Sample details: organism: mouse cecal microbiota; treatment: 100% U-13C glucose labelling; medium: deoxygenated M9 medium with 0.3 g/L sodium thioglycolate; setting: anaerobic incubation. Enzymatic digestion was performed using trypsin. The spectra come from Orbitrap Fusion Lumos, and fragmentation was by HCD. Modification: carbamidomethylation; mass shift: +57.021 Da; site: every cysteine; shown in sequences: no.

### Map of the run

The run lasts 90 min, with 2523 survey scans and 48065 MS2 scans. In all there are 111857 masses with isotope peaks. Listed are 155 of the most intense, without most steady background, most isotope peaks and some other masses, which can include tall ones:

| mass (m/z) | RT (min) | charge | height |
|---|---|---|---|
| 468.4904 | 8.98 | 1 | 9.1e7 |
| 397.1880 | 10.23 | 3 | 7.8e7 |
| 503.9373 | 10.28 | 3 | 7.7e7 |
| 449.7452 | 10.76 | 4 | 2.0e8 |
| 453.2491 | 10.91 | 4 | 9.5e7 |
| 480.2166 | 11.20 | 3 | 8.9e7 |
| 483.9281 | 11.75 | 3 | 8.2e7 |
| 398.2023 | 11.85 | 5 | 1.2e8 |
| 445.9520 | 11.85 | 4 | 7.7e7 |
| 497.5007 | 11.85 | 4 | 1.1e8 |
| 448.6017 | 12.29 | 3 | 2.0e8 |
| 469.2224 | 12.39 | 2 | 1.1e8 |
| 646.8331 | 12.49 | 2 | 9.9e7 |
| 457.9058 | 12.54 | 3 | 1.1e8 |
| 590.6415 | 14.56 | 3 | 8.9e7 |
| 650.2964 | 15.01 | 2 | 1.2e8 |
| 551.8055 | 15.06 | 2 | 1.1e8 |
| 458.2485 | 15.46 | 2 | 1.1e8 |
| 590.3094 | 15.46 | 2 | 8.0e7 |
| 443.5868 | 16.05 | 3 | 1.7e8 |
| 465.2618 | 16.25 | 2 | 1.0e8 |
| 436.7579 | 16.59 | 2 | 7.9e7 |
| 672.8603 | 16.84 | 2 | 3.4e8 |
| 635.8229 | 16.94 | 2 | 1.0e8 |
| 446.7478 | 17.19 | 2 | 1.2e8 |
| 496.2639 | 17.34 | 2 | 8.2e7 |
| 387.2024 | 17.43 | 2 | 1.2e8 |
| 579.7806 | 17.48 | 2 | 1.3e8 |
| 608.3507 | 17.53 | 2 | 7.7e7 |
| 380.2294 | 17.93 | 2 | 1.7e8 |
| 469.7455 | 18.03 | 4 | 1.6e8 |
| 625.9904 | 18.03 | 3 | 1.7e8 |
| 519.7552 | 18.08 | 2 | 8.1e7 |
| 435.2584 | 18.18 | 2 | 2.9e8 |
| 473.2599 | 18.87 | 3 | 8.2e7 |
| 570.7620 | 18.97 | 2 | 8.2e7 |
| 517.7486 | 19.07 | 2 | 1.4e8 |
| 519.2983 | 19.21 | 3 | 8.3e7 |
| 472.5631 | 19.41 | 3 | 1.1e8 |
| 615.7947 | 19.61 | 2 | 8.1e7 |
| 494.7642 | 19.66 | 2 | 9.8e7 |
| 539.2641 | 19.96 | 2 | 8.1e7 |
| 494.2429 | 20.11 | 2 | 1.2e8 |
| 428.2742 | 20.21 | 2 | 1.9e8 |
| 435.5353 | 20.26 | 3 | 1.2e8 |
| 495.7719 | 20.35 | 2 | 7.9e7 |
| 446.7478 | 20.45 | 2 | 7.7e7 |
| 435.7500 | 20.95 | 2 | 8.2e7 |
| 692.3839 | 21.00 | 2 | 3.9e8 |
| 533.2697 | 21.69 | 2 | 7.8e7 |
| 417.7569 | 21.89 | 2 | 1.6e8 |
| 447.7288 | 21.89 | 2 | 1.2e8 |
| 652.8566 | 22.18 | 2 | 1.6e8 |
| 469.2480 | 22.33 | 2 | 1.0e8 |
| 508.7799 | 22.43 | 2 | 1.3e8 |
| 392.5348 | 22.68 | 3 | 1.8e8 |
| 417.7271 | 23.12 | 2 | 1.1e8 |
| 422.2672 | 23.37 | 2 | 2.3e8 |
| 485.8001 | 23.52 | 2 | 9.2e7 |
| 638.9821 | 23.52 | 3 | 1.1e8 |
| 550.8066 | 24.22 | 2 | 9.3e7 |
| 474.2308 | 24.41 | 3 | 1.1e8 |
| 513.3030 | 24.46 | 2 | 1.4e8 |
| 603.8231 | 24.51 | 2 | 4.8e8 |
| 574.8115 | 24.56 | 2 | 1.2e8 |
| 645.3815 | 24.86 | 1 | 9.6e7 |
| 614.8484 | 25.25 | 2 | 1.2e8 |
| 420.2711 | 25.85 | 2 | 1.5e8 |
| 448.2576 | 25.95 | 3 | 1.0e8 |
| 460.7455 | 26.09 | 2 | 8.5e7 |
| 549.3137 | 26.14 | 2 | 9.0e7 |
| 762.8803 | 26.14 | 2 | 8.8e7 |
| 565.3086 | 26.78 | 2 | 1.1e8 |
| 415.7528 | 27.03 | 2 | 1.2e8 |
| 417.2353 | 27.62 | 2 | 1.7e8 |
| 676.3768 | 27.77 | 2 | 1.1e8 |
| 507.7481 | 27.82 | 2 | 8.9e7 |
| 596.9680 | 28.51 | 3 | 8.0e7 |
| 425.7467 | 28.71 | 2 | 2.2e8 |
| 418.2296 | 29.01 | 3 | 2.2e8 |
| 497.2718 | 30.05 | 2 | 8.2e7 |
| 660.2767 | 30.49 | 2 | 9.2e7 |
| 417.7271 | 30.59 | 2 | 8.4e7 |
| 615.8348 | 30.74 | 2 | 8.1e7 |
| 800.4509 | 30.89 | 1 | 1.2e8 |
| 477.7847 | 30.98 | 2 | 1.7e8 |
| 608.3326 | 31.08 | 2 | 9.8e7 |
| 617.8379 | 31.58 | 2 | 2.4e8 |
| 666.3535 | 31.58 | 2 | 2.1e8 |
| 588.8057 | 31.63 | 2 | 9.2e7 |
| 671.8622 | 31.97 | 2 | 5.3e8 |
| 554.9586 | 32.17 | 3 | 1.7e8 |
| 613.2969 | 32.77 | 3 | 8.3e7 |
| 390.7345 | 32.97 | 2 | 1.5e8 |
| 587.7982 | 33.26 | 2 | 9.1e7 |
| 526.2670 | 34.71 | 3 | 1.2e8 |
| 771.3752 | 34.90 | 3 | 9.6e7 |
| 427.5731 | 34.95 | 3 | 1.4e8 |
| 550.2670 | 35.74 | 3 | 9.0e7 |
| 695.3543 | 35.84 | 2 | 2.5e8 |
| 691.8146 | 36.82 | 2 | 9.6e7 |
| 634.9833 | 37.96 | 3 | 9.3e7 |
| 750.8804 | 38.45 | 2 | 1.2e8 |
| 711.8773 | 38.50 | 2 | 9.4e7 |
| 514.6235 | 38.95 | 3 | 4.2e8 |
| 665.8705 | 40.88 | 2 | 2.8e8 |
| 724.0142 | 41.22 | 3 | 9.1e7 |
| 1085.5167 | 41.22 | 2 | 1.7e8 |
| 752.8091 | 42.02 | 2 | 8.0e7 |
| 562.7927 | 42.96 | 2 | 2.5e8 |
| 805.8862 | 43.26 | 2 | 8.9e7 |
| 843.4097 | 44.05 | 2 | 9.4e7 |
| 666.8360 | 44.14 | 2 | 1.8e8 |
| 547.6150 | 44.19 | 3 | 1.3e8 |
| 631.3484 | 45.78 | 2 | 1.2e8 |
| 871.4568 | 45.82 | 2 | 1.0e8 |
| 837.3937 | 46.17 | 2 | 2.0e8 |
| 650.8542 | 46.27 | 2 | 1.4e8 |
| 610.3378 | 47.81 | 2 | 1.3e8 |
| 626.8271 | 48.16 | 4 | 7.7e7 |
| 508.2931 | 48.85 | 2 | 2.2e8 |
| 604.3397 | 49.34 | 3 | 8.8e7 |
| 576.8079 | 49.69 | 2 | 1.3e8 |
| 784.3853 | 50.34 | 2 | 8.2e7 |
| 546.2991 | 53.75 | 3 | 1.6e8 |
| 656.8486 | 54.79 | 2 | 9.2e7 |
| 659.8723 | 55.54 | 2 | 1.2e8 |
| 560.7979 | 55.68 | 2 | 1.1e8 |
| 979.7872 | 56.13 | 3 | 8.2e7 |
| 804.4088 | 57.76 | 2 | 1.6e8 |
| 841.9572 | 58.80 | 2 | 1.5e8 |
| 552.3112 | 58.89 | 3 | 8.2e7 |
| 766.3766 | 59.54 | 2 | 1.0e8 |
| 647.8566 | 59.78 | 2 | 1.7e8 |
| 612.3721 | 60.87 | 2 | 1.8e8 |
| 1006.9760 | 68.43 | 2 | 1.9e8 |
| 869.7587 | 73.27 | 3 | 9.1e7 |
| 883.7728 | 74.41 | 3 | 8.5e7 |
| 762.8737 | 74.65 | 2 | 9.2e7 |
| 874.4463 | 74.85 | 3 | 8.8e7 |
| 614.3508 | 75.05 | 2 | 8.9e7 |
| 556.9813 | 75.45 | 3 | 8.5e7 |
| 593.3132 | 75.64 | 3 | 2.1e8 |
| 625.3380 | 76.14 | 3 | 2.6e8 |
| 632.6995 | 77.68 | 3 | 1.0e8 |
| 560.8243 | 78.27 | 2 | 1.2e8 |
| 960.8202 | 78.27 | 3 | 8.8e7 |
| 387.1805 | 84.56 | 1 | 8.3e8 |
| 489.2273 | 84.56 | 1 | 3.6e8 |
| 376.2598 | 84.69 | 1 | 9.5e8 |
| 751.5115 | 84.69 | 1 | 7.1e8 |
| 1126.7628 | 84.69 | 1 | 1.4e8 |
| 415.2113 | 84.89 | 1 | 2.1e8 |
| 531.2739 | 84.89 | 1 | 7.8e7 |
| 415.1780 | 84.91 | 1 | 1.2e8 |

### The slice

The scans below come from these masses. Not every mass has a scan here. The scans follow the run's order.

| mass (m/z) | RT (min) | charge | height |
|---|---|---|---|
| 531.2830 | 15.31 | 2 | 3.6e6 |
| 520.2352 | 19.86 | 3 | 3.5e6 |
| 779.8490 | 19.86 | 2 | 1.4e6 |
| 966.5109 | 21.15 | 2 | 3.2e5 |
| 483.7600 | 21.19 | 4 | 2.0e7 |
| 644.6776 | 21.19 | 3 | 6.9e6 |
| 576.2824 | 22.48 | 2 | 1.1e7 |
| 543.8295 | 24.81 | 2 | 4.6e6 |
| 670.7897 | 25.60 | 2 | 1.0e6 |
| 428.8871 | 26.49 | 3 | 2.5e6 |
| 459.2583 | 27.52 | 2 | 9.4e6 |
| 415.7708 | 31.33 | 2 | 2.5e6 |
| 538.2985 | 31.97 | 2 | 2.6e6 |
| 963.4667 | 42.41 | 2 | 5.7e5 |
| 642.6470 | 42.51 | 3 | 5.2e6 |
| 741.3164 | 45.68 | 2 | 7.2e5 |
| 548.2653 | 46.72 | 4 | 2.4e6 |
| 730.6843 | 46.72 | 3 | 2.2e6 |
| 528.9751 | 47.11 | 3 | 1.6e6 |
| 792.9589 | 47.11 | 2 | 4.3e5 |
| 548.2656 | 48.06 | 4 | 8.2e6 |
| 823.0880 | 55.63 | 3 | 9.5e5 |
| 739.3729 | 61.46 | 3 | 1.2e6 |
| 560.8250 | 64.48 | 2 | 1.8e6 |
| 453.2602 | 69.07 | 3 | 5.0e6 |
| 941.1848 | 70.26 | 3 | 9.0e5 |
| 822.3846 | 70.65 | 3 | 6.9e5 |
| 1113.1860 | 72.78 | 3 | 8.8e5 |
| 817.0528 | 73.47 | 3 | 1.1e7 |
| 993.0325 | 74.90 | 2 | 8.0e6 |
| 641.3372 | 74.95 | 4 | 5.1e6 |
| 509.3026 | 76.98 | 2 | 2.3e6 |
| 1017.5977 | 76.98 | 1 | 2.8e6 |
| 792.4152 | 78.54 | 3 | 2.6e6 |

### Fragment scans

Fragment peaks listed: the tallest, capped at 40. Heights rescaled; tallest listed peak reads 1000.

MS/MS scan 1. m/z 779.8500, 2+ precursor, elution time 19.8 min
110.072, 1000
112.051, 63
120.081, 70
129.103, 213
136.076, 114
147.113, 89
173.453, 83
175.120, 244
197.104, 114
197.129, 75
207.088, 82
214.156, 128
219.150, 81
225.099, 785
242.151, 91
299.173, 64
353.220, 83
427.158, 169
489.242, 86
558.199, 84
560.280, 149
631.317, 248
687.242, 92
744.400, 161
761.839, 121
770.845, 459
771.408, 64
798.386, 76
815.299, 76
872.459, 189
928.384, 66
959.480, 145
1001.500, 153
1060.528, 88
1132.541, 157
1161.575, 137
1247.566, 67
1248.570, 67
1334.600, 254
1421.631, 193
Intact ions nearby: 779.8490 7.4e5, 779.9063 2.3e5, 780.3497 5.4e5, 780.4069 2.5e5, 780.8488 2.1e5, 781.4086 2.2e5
Putative IDs:
1. HSSDMEQLAANAER: very high
Ion assignments: imm(H) 110.072; y1 175.120; a2 197.104; b2-H2O 207.088; internal-QL-CO 214.156; b2 225.099; internal-QL 242.151; b4 427.158; y4 489.242; b5 558.199; y5 560.280; y6 631.317; b6 687.242; y7 744.400; prec-H2O 2+ 770.845; b7 815.299; y8 872.459; b8 928.384; y9 1001.500; y10 1132.541; y11 1247.566; y11 isotope 1248.570; y12 1334.600; y13 1421.631

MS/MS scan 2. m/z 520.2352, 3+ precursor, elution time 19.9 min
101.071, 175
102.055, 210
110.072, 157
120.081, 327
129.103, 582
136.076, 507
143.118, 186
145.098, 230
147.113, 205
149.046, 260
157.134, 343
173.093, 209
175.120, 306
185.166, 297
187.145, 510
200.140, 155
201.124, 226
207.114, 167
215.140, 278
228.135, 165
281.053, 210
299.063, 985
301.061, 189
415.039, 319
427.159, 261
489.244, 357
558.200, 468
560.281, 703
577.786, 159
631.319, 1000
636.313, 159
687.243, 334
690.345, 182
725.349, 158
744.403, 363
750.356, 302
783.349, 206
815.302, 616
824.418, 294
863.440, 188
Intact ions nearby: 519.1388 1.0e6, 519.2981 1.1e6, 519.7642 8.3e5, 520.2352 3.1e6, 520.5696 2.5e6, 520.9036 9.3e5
The same neutral mass as scan 1, in a different charge state and at about the same time. Recurring here: scan 1's b5, b6, b7, y1, y4, y5, y6 and y7.
Putative IDs:
1. HSSDMEQLAANAER: very high
Ion assignments: imm(Q) 101.071; imm(E) 102.055; imm(H) 110.072; y1 175.120; b4 427.159; y4 489.244; b5 558.200; y5 560.281; y6 631.319; b6 687.243; y7 744.403; b7 815.302

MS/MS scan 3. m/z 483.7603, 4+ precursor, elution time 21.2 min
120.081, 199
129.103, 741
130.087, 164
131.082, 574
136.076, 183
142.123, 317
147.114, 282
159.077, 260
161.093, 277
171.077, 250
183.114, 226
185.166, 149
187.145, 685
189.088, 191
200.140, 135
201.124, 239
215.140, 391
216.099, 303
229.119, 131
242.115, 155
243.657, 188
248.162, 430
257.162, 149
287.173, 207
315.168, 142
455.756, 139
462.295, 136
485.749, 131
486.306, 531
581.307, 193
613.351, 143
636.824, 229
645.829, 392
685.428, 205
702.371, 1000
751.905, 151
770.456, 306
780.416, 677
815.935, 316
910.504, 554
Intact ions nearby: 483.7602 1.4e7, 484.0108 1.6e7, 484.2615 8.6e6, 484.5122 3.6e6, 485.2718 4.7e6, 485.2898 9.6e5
Putative IDs:
1. ITSAGVIENHPHDVTITK: very high
Ion assignments: y1-H2O 129.103; y1-NH3 130.087; internal-SA-CO 131.082; y1 147.114; internal-SA 159.077; internal-TS-CO 161.093; internal-TS-H2O 171.077; internal-VT-H2O 183.114; a2 187.145; internal-TS 189.088; internal-VT 201.124; b2 215.140; internal-SAG 216.099; y2 248.162; internal-SAGV 315.168; y8 2+ 455.756; y4 462.295; y10 2+ 581.307; y11-H2O 2+ 636.824; y11 2+ 645.829; y12 2+ 702.371; y13 2+ 751.905; y14 2+ 780.416; y15 2+ 815.935; y8 910.504

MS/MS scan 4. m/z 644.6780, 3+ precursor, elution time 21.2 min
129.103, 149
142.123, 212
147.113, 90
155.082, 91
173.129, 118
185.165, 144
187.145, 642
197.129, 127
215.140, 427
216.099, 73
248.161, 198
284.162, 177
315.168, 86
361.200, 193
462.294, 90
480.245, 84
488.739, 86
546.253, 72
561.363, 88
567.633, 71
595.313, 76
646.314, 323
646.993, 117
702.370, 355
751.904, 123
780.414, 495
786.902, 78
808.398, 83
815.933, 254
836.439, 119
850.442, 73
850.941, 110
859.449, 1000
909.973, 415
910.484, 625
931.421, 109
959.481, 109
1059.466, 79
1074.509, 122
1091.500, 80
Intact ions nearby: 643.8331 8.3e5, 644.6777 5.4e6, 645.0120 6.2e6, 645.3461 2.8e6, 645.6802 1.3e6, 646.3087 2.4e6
The same neutral mass as scan 3, in a different charge state and at about the same time. The peaks in common include that scan's b2, y1, y2, y4, y12 2+, y13 2+, y14 2+ and y15 2+.
Putative IDs:
1. ITSAGVIENHPHDVTITK: very high
Ion assignments: y1-H2O 129.103; y1 147.113; a2 187.145; b2-H2O 197.129; b2 215.140; internal-SAG 216.099; y2 248.161; b3-H2O 284.162; internal-SAGV 315.168; y4 462.294; y5 561.363; y12 2+ 702.370; y13 2+ 751.904; y14 2+ 780.414; y15 2+ 815.933; y16-H2O 2+ 850.442; y16-NH3 2+ 850.941; y16 2+ 859.449; y17 2+ 909.973

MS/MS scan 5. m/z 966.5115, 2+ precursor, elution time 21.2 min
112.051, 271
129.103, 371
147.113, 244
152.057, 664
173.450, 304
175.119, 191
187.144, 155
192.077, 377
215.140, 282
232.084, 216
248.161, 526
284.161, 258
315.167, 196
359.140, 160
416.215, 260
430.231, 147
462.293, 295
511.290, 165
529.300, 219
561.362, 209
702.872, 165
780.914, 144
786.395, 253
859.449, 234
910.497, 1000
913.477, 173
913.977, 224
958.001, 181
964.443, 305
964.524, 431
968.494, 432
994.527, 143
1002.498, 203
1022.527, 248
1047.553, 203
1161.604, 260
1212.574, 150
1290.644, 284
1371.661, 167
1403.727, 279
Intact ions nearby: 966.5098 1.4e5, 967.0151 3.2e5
Same neutral mass as scan 3, at another charge and at about the same time. The peaks in common include that scan's b2, y1, y2, y4 and y8.
Putative IDs:
1. ITSAGVIENHPHDVTITK: very high
Ion assignments: y1-H2O 129.103; y1 147.113; a2 187.144; b2 215.140; y2 248.161; b3-H2O 284.161; internal-SAGV 315.167; b5 430.231; y4 462.293; b6-H2O 511.290; b6 529.300; y5 561.362; b15 2+ 786.395; y16 2+ 859.449; y8 910.497; prec-NH3 2+ 958.001; a10 994.527; b10 1022.527; y9 1047.553; y10 1161.604; y11 1290.644; b13 1371.661; y12 1403.727

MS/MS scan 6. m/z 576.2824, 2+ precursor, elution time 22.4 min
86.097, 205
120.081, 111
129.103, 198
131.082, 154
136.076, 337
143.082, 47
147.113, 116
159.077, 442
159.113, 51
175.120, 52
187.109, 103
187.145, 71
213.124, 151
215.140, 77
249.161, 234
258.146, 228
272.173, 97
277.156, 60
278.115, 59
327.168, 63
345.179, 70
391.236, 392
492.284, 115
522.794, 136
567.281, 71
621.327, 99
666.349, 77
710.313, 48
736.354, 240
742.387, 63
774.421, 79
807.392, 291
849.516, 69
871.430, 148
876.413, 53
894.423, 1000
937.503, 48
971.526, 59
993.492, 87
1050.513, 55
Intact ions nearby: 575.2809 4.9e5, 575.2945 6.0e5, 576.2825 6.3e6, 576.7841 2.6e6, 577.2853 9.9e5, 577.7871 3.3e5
Putative IDs:
1. TGVSADETPFK: very high
Ion assignments: imm(F) 120.081; y1-H2O 129.103; a2 131.082; y1 147.113; b2 159.077; internal-VS-CO 159.113; internal-VS 187.109; b3 258.146; y2-NH3 277.156; b4-H2O 327.168; b4 345.179; y3 391.236; y4 492.284; prec-H2O 2+ 567.281; y5 621.327; y6 736.354; y7 807.392; y8-H2O 876.413; y8 894.423; y9 993.492; y10 1050.513

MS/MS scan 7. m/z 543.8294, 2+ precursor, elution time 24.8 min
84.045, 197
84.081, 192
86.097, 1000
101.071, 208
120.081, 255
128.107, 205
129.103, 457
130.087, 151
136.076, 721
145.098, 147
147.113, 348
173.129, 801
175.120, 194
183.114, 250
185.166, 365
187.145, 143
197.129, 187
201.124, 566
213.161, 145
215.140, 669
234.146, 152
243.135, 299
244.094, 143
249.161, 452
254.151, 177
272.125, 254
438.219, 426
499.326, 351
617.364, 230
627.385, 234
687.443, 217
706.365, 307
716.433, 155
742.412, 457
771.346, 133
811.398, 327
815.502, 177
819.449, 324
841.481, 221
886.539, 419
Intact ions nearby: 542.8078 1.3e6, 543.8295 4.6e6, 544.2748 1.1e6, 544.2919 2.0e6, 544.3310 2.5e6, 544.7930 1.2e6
Putative IDs:
1. VTAQNLTVIK: high
Ion assignments: imm(Q-NH3) 84.045; imm(K-NH3) 84.081; imm(L/I) 86.097; imm(Q) 101.071; y1-H2O 129.103; y1-NH3 130.087; y1 147.113; a2 173.129; b2-H2O 183.114; b2 201.124; b3-H2O 254.151; y6 687.443; y7 815.502; y8 886.539

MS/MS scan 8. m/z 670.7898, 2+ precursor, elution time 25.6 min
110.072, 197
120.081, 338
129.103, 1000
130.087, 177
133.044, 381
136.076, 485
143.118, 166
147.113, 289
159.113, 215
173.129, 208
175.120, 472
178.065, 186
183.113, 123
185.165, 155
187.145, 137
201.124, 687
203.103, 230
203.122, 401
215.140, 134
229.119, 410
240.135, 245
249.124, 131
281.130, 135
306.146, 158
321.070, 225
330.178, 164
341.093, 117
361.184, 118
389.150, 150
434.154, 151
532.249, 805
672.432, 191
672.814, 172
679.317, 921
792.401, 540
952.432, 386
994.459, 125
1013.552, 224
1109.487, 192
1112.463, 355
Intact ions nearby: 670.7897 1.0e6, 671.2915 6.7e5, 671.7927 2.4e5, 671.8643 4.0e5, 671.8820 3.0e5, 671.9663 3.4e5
Putative IDs:
1. VECCLFGNGER: very high
Ion assignments: imm(F) 120.081; imm(C(cam)) 133.044; y1 175.120; a2 201.124; b2 229.119; internal-CC 321.070; y3 361.184; b3 389.150; internal-CCL 434.154; y5 532.249; y6 679.317; y7 792.401; y8 952.432; y9 1112.463

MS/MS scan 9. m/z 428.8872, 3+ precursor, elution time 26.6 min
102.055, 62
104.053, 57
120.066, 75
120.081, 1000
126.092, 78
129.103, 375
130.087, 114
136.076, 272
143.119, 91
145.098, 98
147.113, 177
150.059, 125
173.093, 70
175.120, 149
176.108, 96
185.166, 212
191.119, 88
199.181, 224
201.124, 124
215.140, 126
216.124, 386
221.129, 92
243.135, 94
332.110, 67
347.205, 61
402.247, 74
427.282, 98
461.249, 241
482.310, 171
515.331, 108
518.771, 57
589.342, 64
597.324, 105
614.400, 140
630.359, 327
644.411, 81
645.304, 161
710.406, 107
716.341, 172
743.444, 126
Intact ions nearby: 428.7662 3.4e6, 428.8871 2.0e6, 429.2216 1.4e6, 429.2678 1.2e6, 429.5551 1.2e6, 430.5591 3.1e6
Putative IDs:
1. FTADEKDAFLK: low
Ion assignments: imm(E) 102.055; imm(F) 120.081; y1-H2O 129.103; y1-NH3 130.087; y1 147.113; a2 221.129; y9 2+ 518.771

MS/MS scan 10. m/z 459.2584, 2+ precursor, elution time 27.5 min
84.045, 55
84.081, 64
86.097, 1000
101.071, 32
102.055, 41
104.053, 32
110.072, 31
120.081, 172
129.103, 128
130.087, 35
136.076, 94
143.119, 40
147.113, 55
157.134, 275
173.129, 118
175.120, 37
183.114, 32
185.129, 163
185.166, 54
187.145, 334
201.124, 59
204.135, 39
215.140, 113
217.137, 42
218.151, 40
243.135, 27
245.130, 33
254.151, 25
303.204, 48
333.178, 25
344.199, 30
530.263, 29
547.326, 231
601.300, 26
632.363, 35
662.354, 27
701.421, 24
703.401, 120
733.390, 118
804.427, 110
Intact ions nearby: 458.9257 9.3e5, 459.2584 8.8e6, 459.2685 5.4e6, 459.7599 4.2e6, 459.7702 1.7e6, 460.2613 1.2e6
Putative IDs:
1. IAADPFVGK: very high
Ion assignments: imm(K-NH3) 84.081; imm(L/I) 86.097; imm(F) 120.081; y1-H2O 129.103; y1-NH3 130.087; y1 147.113; a2 157.134; b2 185.129; y2 204.135; internal-PF 245.130; y3 303.204; internal-PFV 344.199; y5 547.326; y6 662.354; y7 733.390; y8 804.427

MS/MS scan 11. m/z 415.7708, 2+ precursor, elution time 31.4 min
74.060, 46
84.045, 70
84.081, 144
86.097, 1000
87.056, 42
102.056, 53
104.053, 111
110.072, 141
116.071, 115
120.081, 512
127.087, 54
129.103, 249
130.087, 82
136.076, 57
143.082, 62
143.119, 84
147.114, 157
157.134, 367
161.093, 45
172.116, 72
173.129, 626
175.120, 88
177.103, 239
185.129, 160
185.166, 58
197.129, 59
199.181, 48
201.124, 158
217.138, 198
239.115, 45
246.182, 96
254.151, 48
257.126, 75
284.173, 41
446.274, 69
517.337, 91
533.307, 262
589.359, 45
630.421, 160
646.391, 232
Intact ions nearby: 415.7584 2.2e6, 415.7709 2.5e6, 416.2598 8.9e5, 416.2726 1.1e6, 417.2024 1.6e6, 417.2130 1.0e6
Putative IDs:
1. SLLATVVK: moderate
Ion assignments: imm(T) 74.060; imm(K-NH3) 84.081; imm(L/I) 86.097; y1-H2O 129.103; y1-NH3 130.087; y1 147.114; a2 173.129; b2 201.124; y2 246.182; y5 517.337; y6 630.421

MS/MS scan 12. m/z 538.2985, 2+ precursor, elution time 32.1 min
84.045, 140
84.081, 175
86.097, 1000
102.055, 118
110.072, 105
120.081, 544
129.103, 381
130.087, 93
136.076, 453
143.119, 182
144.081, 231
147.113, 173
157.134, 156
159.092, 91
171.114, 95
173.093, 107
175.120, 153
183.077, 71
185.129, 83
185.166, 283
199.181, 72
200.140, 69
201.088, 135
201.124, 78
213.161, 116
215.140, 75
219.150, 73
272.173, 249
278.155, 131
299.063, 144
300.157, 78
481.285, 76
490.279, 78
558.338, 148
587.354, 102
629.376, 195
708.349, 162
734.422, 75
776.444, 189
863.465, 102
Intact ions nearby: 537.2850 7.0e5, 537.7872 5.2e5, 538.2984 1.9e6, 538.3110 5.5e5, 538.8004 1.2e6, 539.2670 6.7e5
Putative IDs:
1. EAVFAAQLAR: very high
Ion assignments: imm(E-H2O) 84.045; imm(L/I) 86.097; a1 102.055; imm(F) 120.081; a2 173.093; y1 175.120; b2-H2O 183.077; b2 201.088; b3 300.157; y5 558.338; y6 629.376; y7 776.444

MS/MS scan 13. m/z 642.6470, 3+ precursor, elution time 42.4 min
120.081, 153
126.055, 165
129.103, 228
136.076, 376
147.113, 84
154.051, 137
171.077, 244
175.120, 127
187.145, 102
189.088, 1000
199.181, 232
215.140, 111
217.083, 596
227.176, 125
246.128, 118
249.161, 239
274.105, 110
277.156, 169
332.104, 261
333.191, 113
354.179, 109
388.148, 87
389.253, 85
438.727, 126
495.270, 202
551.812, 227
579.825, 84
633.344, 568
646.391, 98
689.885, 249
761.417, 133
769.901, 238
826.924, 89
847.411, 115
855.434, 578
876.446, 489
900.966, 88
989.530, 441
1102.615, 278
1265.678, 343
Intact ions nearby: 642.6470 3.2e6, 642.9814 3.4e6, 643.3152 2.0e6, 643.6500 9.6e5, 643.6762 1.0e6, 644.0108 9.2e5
Putative IDs:
1. SEGNCIYLIDDEKTLR: very high
Ion assignments: imm(Y) 136.076; y1 175.120; internal-TL-CO 187.145; a2 189.088; internal-LI-CO 199.181; internal-TL 215.140; b2 217.083; internal-LI 227.176; internal-IY-CO 249.161; b3 274.105; internal-IY 277.156; internal-GNC 332.104; b4 388.148; y3 389.253; y7 2+ 438.727; y8 2+ 495.270; y9 2+ 551.812; y10 2+ 633.344; y5 646.391; y11 2+ 689.885; y6 761.417; y12 2+ 769.901; y13 2+ 826.924; y14 2+ 855.434; y7 876.446; y8 989.530; y9 1102.615; y10 1265.678

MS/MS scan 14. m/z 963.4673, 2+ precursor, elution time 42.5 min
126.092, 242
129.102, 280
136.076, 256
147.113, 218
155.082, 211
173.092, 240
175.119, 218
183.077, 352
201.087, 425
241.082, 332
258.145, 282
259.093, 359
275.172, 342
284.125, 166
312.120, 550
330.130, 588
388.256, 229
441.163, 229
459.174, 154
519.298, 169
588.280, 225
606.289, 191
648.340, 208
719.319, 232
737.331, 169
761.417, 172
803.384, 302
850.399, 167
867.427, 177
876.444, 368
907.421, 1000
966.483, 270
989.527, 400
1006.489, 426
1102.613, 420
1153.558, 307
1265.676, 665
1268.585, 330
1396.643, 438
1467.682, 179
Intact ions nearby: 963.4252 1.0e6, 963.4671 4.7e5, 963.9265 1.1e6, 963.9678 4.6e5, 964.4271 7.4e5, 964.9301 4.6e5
The same neutral mass as scan 13, in a different charge state and at about the same time. Recurring here: that scan's y1, y6, y7, y8, y9 and y10.
Putative IDs:
1. SEGNCIYLIDDEKTLR: high
Ion assignments: imm(Y) 136.076; y1 175.119; y6 761.417; y7 876.444; y8 989.527; y9 1102.613; y10 1265.676
Looks chimeric with: EAEEAGADFVGSDEMIQK [z=2] - y1 147.113; b2 201.087; y2 275.172; b3 330.130; y3 388.256; b4 459.174; y4 519.298; y5 648.340; y7 850.399; y8 907.421; y9 1006.489; y10 1153.558; y11 1268.585; y13 1396.643; y14 1467.682

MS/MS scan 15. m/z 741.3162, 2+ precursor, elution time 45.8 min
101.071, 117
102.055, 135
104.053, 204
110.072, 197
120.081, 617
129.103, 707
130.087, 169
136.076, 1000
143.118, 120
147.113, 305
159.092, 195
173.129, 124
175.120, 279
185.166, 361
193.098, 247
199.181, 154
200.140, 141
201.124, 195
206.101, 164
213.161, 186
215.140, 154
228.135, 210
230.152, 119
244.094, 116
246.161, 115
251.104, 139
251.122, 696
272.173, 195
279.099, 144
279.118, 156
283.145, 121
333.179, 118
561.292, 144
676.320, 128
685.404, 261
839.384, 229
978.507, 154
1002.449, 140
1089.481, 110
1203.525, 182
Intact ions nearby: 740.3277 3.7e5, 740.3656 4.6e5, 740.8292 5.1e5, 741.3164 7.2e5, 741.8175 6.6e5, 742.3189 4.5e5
Putative IDs:
1. MFNSYYDLDADK: very high
Ion assignments: imm(M) 104.053; imm(F) 120.081; y1-H2O 129.103; y1-NH3 130.087; imm(Y) 136.076; y1 147.113; internal-SY 251.104; a2 251.122; internal-YD 279.099; b2 279.118; y3 333.179; y5 561.292; y6 676.320; y7 839.384; y8 1002.449; y9 1089.481; y10 1203.525

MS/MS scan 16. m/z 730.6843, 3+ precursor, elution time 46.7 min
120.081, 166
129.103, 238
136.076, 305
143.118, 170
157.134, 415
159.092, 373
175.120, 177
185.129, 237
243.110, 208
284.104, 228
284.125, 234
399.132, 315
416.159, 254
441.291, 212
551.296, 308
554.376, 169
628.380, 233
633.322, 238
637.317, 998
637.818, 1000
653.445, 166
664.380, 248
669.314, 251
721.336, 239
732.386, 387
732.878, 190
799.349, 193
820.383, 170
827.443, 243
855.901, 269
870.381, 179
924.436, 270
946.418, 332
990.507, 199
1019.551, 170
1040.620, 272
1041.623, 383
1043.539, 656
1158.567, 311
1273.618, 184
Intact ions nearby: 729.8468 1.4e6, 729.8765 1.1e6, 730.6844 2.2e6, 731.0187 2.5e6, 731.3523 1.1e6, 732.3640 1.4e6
Putative IDs:
1. ALASHALSIFGDHSDVYACR: high
Ion assignments: imm(F) 120.081; imm(Y) 136.076; a2 157.134; y1 175.120; b2 185.129; b6 551.296; b7 664.380; y18 3+ 669.314; y14 2+ 820.383; y15 2+ 855.901; y7 870.381; y16 2+ 924.436

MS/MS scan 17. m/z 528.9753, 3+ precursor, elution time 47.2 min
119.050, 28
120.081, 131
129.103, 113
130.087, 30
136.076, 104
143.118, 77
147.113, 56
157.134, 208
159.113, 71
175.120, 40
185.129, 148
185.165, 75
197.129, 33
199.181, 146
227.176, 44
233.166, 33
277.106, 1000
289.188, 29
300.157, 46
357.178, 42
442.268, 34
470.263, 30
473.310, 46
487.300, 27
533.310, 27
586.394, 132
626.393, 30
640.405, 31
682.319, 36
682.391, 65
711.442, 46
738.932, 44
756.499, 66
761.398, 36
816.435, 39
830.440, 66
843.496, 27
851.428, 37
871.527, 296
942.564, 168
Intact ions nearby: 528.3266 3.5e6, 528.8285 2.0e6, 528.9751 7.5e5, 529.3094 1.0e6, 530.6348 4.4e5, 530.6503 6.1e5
Putative IDs:
1. KVLADLALNNPAAFK: high
Ion assignments: imm(F) 120.081; y1-H2O 129.103; y1-NH3 130.087; y1 147.113; y5 533.310; b6 640.405; b7 711.442; y7 761.398

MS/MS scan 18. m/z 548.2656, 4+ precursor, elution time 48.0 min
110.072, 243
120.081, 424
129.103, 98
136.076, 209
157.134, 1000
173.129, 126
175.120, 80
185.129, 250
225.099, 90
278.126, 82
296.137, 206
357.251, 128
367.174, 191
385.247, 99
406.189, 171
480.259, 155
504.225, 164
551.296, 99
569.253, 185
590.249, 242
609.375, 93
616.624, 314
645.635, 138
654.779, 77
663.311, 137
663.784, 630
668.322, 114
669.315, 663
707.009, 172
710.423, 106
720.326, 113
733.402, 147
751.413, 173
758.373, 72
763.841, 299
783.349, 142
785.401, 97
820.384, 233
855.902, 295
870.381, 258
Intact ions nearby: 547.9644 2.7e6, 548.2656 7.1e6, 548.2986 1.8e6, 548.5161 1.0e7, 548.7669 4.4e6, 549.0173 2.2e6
Same neutral mass as scan 16, at another charge. Shared peaks include scan 16's b2, b6, y1, y7, y14 2+, y15 2+ and y18 3+.
Putative IDs:
1. ALASHALSIFGDHSDVYACR: very high
Ion assignments: imm(H) 110.072; imm(F) 120.081; imm(Y) 136.076; a2 157.134; y1 175.120; b2 185.129; internal-SH 225.099; internal-ASH-H2O 278.126; internal-ASH 296.137; internal-ASHA 367.174; internal-ALSI 385.247; y3 406.189; b5 480.259; y8 2+ 504.225; b6 551.296; y4 569.253; y10 2+ 590.249; y16 3+ 616.624; y17 3+ 645.635; y11-H2O 2+ 654.779; y11 2+ 663.784; y5 668.322; y18 3+ 669.315; y19 3+ 707.009; y12 2+ 720.326; b8-H2O 733.402; b8 751.413; y13 2+ 763.841; y6 783.349; y14 2+ 820.384; y15 2+ 855.902; y7 870.381

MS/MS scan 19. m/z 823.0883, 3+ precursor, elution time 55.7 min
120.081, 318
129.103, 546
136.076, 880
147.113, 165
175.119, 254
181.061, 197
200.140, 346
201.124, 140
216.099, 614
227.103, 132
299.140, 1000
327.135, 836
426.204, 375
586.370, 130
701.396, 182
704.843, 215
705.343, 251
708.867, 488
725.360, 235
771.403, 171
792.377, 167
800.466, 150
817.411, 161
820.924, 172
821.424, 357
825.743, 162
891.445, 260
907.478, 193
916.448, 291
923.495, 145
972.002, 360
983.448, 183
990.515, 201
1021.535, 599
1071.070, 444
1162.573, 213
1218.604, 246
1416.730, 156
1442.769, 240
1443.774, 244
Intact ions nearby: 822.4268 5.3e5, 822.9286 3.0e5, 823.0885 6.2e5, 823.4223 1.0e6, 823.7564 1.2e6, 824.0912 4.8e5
Putative IDs:
1. YYVVENEKPVGPYEVDQLVAR: high
Ion assignments: imm(Y) 136.076; y1 175.119; a2 299.140; b2 327.135; b3 426.204; y5 586.370; y6 701.396; y7 800.466; prec-NH3 3+ 817.411; y16 2+ 907.478; y17 2+ 972.002; y18 2+ 1021.535; y19 2+ 1071.070; y13 1442.769; y13 isotope 1443.774
Looks chimeric with: NLPESLVVTSVDDAGK [z=2] - y1 147.113; y8 792.377; y9 891.445; y10 990.515; y14 1416.730

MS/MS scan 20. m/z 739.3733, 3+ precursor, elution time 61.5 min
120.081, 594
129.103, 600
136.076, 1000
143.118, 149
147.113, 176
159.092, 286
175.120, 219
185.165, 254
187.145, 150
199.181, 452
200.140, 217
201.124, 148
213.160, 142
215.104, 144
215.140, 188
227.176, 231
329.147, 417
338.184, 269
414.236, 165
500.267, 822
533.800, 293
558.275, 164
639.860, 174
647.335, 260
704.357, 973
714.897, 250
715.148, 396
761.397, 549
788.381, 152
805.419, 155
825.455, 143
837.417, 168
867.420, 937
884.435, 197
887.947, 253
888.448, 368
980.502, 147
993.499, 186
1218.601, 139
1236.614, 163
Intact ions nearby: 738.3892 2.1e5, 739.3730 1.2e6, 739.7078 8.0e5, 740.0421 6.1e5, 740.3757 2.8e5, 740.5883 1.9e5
Putative IDs:
1. VDNITATKYETIYGFPMPR: very high
Ion assignments: imm(F) 120.081; imm(Y) 136.076; y1 175.120; internal-IT-CO 187.145; b2 215.104; internal-IT 215.140; b3 329.147; y4 500.267; y5 647.335; y6 704.357; b8-H2O 825.455; y14 2+ 837.417; y7 867.420; y15 2+ 887.947; y15 2+ isotope 888.448; y8 980.502; b11-H2O 1218.601; b11 1236.614

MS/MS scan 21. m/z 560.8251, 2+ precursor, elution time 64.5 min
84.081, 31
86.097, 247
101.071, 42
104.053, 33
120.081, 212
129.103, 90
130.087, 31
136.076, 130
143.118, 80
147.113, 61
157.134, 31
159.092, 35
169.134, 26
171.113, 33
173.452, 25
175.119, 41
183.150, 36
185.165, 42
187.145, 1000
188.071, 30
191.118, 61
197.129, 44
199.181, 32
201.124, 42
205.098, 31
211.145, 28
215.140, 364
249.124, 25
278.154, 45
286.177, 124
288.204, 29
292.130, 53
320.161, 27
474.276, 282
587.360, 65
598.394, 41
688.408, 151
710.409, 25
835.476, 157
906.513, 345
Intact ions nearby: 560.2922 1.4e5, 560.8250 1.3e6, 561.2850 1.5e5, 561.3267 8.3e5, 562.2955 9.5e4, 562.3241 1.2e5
Putative IDs:
1. TLAFTLPVMK: very high
Ion assignments: imm(K-NH3) 84.081; imm(L/I) 86.097; imm(M) 104.053; imm(F) 120.081; y1-H2O 129.103; y1-NH3 130.087; y1 147.113; internal-LP-CO 183.150; a2 187.145; b2-H2O 197.129; internal-LP 211.145; b2 215.140; internal-FT 249.124; y2 278.154; b3 286.177; internal-AFT 320.161; y4 474.276; y5 587.360; y6 688.408; y7 835.476; y8 906.513

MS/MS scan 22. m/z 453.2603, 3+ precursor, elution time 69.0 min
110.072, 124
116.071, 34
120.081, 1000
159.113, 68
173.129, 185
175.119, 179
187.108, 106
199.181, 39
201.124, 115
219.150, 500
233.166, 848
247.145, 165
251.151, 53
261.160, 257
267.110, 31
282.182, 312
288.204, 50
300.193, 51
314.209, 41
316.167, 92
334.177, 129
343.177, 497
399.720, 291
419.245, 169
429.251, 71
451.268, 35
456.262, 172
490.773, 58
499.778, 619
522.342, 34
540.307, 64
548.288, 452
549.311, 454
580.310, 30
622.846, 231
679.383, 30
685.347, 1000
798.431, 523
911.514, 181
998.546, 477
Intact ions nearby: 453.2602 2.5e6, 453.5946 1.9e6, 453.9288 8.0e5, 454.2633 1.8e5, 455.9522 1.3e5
Putative IDs:
1. IFVSLLHE[+14.0157]MVR: very low
2. IFVSLLHEMVR[+14.0157]: very low
The fragments leave the site open.
Ion assignments for the leading candidate: imm(H) 110.072; imm(F) 120.081; internal-VS-CO 159.113; internal-SL-CO 173.129; y1 175.119; internal-VS 187.108; internal-SL 201.124; internal-FV-CO 219.150; a2 233.166; internal-FV 247.145; internal-LH 251.151; b2 261.160; internal-VSL-H2O 282.182; internal-VSL 300.193; internal-SLL 314.209; internal-FVS-H2O 316.167; internal-FVS 334.177; y5 2+ 343.177; y6 2+ 399.720; b4-H2O 429.251; internal-SLLH 451.268; y7 2+ 456.262; y8-H2O 2+ 490.773; y8 2+ 499.778; y9-H2O 2+ 540.307; y4 548.288; y9 2+ 549.311; y10 2+ 622.846; y5 685.347; y6 798.431; y7 911.514; y8 998.546

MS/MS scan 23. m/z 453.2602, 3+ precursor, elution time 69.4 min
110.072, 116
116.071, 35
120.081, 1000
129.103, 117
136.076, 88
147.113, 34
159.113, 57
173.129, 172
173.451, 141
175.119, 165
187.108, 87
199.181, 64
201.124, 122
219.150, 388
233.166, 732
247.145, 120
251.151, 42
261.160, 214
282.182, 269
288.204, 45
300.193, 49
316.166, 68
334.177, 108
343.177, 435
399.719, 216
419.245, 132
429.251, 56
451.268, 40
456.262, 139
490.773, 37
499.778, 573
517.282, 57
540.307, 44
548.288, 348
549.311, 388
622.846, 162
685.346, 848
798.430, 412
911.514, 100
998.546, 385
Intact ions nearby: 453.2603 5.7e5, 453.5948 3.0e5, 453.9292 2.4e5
Putative IDs:
1. IFVSLLHE[+14.0157]MVR: low
2. IFVSLLHEMVR[+14.0157]: very low
The fragments leave the site open.
Ion assignments for the leading candidate: imm(H) 110.072; imm(F) 120.081; internal-VS-CO 159.113; internal-SL-CO 173.129; y1 175.119; internal-VS 187.108; internal-SL 201.124; internal-FV-CO 219.150; a2 233.166; internal-FV 247.145; internal-LH 251.151; b2 261.160; internal-VSL-H2O 282.182; internal-VSL 300.193; internal-FVS-H2O 316.166; internal-FVS 334.177; y5 2+ 343.177; y6 2+ 399.719; b4-H2O 429.251; internal-SLLH 451.268; y7 2+ 456.262; y8-H2O 2+ 490.773; y8 2+ 499.778; y9-H2O 2+ 540.307; y4 548.288; y9 2+ 549.311; y10 2+ 622.846; y5 685.346; y6 798.430; y7 911.514; y8 998.546

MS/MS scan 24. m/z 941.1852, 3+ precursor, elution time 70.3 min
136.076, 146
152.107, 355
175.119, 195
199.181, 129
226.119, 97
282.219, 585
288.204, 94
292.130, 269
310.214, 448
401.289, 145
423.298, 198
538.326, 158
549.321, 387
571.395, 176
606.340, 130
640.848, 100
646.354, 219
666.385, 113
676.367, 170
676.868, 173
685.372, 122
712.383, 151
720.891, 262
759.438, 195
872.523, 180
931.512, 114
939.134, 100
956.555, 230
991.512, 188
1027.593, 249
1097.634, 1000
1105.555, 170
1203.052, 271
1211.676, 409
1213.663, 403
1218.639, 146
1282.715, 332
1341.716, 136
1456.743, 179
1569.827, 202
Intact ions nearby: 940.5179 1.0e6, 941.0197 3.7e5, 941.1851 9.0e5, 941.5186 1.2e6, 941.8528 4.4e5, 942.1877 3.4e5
Putative IDs:
1. LLDAGADKITVNSAAVANPQLITDIAAR: high
Ion assignments: y1 175.119; a2 199.181; internal-PQ 226.119; b11 2+ 549.321; b12 2+ 606.340; b13-H2O 2+ 640.848; y6 646.354; b14-H2O 2+ 676.367; b14-H2O 2+ isotope 676.868; b14 2+ 685.372; b15-NH3 2+ 712.383; b15 2+ 720.891; y7 759.438; y8 872.523; b11 1097.634; b12 1211.676; y12 1282.715

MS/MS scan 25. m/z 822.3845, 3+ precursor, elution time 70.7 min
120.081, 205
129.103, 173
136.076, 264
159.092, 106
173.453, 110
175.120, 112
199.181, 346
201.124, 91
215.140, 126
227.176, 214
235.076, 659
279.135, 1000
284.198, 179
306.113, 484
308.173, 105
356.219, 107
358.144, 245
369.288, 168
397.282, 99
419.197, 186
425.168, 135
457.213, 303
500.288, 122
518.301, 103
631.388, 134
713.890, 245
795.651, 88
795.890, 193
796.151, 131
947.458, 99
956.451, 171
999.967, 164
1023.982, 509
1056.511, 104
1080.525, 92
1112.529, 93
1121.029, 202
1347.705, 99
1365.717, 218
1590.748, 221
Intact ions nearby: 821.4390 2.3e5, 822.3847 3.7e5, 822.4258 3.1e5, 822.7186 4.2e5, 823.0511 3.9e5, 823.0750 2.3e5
Putative IDs:
1. M[+15.9949]SALPMEVPVTYEEISHCIDK: low
Ion assignments: y1-H2O 129.103; imm(Y) 136.076; b2 235.076; b3 306.113; internal-PME 358.144; b4 419.197; internal-PMEV 457.213; y17 2+ 1023.982; y18 2+ 1080.525; y13 1590.748

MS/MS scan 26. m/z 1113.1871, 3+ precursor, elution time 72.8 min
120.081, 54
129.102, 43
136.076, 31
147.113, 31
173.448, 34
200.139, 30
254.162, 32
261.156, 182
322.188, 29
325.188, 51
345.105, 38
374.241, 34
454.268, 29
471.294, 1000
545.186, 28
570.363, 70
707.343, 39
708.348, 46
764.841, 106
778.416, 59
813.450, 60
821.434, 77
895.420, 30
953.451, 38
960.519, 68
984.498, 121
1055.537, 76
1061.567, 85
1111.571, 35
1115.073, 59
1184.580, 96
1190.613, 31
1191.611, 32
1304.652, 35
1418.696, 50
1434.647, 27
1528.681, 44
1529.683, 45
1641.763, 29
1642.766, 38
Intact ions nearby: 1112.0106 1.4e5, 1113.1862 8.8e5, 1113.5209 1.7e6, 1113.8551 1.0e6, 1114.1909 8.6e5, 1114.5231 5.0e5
Putative IDs:
1. RPYQYLYAEGGDDIFMNNETFDQVPINK: very high
Ion assignments: imm(F) 120.081; y1-H2O 129.102; imm(Y) 136.076; y1 147.113; b2 254.162; y2 261.156; internal-QVP 325.188; internal-GGDD 345.105; y3 374.241; y4-NH3 454.268; y4 471.294; y5 570.363; b5 708.348; b13 2+ 764.841; y7 813.450; b6 821.434; y8 960.519; b7 984.498; b8 1055.537; y9 1061.567; b9 1184.580; y10 1190.613; y10 isotope 1191.611; y11 1304.652; y12 1418.696; b13 1528.681; b13 isotope 1529.683; b14 1641.763; b14 isotope 1642.766

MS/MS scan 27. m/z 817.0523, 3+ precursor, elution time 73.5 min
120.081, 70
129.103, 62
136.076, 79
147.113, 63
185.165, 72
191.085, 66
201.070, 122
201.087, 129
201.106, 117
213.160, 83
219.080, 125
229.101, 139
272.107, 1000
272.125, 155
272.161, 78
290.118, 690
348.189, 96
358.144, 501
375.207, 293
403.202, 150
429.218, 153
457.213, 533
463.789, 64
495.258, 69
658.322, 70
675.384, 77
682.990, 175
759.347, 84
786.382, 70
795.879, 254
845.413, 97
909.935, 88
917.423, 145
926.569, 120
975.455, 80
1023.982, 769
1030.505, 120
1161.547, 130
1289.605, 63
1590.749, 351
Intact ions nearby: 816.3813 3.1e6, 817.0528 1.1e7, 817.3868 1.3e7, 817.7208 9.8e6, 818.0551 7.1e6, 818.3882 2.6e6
Putative IDs:
1. MSALPMEVPVTYEEISHCIDK: high
Ion assignments: y1-H2O 129.103; imm(Y) 136.076; y1 147.113; a2 191.085; b2-H2O 201.070; internal-PM-CO 201.106; b2 219.080; internal-PM 229.101; b3-H2O 272.107; internal-SAL 272.161; b3 290.118; internal-PME 358.144; a4 375.207; b4 403.202; internal-PMEV 457.213; y6 759.347; y13 2+ 795.879; y14 2+ 845.413; y15 2+ 909.935; y16 2+ 975.455; y17 2+ 1023.982; y13 1590.749

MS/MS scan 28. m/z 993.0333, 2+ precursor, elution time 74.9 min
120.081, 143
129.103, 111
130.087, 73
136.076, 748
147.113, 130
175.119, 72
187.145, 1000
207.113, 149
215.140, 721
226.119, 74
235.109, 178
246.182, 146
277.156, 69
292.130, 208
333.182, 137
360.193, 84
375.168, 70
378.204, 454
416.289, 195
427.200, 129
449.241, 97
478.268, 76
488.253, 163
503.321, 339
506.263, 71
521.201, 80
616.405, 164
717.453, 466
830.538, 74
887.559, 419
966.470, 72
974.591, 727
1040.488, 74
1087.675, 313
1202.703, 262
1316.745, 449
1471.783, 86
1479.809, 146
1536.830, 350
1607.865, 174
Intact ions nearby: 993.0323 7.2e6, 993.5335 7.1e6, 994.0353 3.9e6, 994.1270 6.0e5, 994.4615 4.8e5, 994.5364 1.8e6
Putative IDs:
1. TLYAGYNDLSGITLSGLVK: very high
Ion assignments: y1-H2O 129.103; y1-NH3 130.087; imm(Y) 136.076; y1 147.113; a2 187.145; internal-YA-CO 207.113; b2 215.140; internal-YA 235.109; y2 246.182; internal-LY 277.156; internal-YAG 292.130; b3-H2O 360.193; b3 378.204; y4 416.289; b4 449.241; a5 478.268; b5-H2O 488.253; y5 503.321; b5 506.263; y6 616.405; y7 717.453; y8 830.538; y9 887.559; y10 974.591; y11 1087.675; y12 1202.703; y13 1316.745; y14 1479.809; y15 1536.830; y16 1607.865

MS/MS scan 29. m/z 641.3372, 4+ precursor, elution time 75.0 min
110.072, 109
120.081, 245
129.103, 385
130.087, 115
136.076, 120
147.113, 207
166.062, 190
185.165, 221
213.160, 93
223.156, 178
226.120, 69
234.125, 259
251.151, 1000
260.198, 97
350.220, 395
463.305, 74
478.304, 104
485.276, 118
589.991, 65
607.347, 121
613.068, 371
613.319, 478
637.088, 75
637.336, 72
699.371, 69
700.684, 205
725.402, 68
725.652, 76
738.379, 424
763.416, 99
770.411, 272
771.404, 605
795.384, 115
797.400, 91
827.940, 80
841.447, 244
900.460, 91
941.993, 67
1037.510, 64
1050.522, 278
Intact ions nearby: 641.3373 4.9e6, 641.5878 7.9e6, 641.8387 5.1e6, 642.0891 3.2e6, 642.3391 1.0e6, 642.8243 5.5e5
Putative IDs:
1. LHVLGCDLEKEALDKAYEAFLK: very high
Ion assignments: imm(H) 110.072; imm(F) 120.081; y1-H2O 129.103; y1-NH3 130.087; imm(Y) 136.076; y1 147.113; internal-VL-CO 185.165; internal-VL 213.160; a2 223.156; b2 251.151; y2 260.198; b3 350.220; b4 463.305; y4 478.304; y8 2+ 485.276; y15 3+ 589.991; y5 607.347; y21 4+ 613.068; y21 4+ isotope 613.319; prec-NH3 4+ 637.088; prec-NH3 4+ isotope 637.336; y12 2+ 699.371; y18 3+ 700.684; y19 3+ 738.379; y13 2+ 763.416; y6 770.411; y20 3+ 771.404; b7 795.384; b14 2+ 797.400; y14 2+ 827.940; y7 841.447; y16 2+ 941.993; b9 1037.510; y18 2+ 1050.522

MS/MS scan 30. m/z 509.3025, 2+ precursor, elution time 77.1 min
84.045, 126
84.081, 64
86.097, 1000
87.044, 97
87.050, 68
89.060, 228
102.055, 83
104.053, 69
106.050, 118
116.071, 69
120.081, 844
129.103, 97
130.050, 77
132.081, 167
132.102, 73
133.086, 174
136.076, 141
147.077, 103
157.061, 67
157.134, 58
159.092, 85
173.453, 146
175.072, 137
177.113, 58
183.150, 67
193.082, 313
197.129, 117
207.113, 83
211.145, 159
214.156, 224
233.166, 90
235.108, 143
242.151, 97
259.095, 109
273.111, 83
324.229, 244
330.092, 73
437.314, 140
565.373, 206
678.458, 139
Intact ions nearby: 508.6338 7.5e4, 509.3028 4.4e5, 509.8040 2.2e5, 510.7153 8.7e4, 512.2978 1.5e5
Putative IDs:
1. QIPLIIFSS: high
Ion assignments: imm(Q-NH3) 84.045; imm(L/I) 86.097; y1 106.050; imm(F) 120.081; y2-H2O 175.072; internal-IP-CO 183.150; y2 193.082; internal-FS-CO 207.113; internal-IP 211.145; a2 214.156; internal-FS 235.108; b2 242.151; internal-IPL 324.229; internal-IPLI 437.314; b5 565.373; b6 678.458

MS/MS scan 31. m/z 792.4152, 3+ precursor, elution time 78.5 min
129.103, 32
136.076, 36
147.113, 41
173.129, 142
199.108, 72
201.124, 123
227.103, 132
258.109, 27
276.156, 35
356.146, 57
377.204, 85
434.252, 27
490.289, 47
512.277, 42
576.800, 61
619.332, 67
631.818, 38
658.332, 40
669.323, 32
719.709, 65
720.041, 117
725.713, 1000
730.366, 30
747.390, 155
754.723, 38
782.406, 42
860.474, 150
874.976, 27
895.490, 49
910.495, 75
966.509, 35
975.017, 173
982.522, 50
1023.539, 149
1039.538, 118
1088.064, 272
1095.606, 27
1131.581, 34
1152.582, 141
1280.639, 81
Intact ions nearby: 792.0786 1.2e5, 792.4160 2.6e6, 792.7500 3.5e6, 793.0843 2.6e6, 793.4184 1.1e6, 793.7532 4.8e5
Putative IDs:
1. LSPEEANKLIQEYLQELTEK: very high
Ion assignments: y1-H2O 129.103; imm(Y) 136.076; y1 147.113; a2 173.129; internal-PE-CO 199.108; b2 201.124; internal-PE 227.103; internal-QE 258.109; y2 276.156; internal-PEE 356.146; y3 377.204; y4 490.289; y8 2+ 512.277; y9 2+ 576.800; y5 619.332; y10-H2O 2+ 631.818; internal-PEEANK 669.323; y18 3+ 725.713; y6-NH3 730.366; y6 747.390; y19 3+ 754.723; y7 860.474; y14 2+ 874.976; y15 2+ 910.495; y16-NH3 2+ 966.509; y16 2+ 975.017; b9 982.522; y8 1023.539; y17 2+ 1039.538; y18 2+ 1088.064; b10 1095.606; y19 2+ 1131.581; y9 1152.582; y10 1280.639

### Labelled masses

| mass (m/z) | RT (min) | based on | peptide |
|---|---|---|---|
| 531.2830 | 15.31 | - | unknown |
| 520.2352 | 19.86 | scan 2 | HSSDMEQLAANAER |
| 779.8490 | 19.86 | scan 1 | HSSDMEQLAANAER |
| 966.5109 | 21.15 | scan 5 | ITSAGVIENHPHDVTITK |
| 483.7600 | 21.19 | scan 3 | ITSAGVIENHPHDVTITK |
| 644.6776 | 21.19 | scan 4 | ITSAGVIENHPHDVTITK |
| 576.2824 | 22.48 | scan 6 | TGVSADETPFK |
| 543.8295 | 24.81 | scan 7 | VTAQNLTVIK |
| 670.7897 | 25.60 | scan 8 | VECCLFGNGER |
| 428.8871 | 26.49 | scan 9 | FTADEKDAFLK (uncertain) |
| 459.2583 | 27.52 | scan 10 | IAADPFVGK |
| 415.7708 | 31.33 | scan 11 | SLLATVVK (uncertain) |
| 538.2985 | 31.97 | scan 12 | EAVFAAQLAR |
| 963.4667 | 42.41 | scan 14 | SEGNCIYLIDDEKTLR |
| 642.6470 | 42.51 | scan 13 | SEGNCIYLIDDEKTLR |
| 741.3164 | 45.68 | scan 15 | MFNSYYDLDADK |
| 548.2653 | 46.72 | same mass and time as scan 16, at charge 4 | ALASHALSIFGDHSDVYACR |
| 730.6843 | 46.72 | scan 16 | ALASHALSIFGDHSDVYACR |
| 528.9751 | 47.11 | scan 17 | KVLADLALNNPAAFK |
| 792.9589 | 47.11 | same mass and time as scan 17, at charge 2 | KVLADLALNNPAAFK |
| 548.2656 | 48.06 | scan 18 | ALASHALSIFGDHSDVYACR |
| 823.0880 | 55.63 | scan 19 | YYVVENEKPVGPYEVDQLVAR |
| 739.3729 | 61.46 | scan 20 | VDNITATKYETIYGFPMPR |
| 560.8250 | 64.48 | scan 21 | TLAFTLPVMK |
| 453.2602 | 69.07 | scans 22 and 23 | IFVSLLHE[+14.0157]MVR (uncertain) |
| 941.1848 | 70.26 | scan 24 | LLDAGADKITVNSAAVANPQLITDIAAR |
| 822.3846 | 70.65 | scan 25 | M[+15.9949]SALPMEVPVTYEEISHCIDK (uncertain) |
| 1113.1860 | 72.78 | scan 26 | RPYQYLYAEGGDDIFMNNETFDQVPINK |
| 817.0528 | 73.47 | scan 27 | MSALPMEVPVTYEEISHCIDK |
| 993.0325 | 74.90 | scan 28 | TLYAGYNDLSGITLSGLVK |
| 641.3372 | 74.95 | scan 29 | LHVLGCDLEKEALDKAYEAFLK |
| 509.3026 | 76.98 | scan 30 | QIPLIIFSS |
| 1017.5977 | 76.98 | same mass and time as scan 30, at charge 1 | QIPLIIFSS |
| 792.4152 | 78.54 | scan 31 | LSPEEANKLIQEYLQELTEK |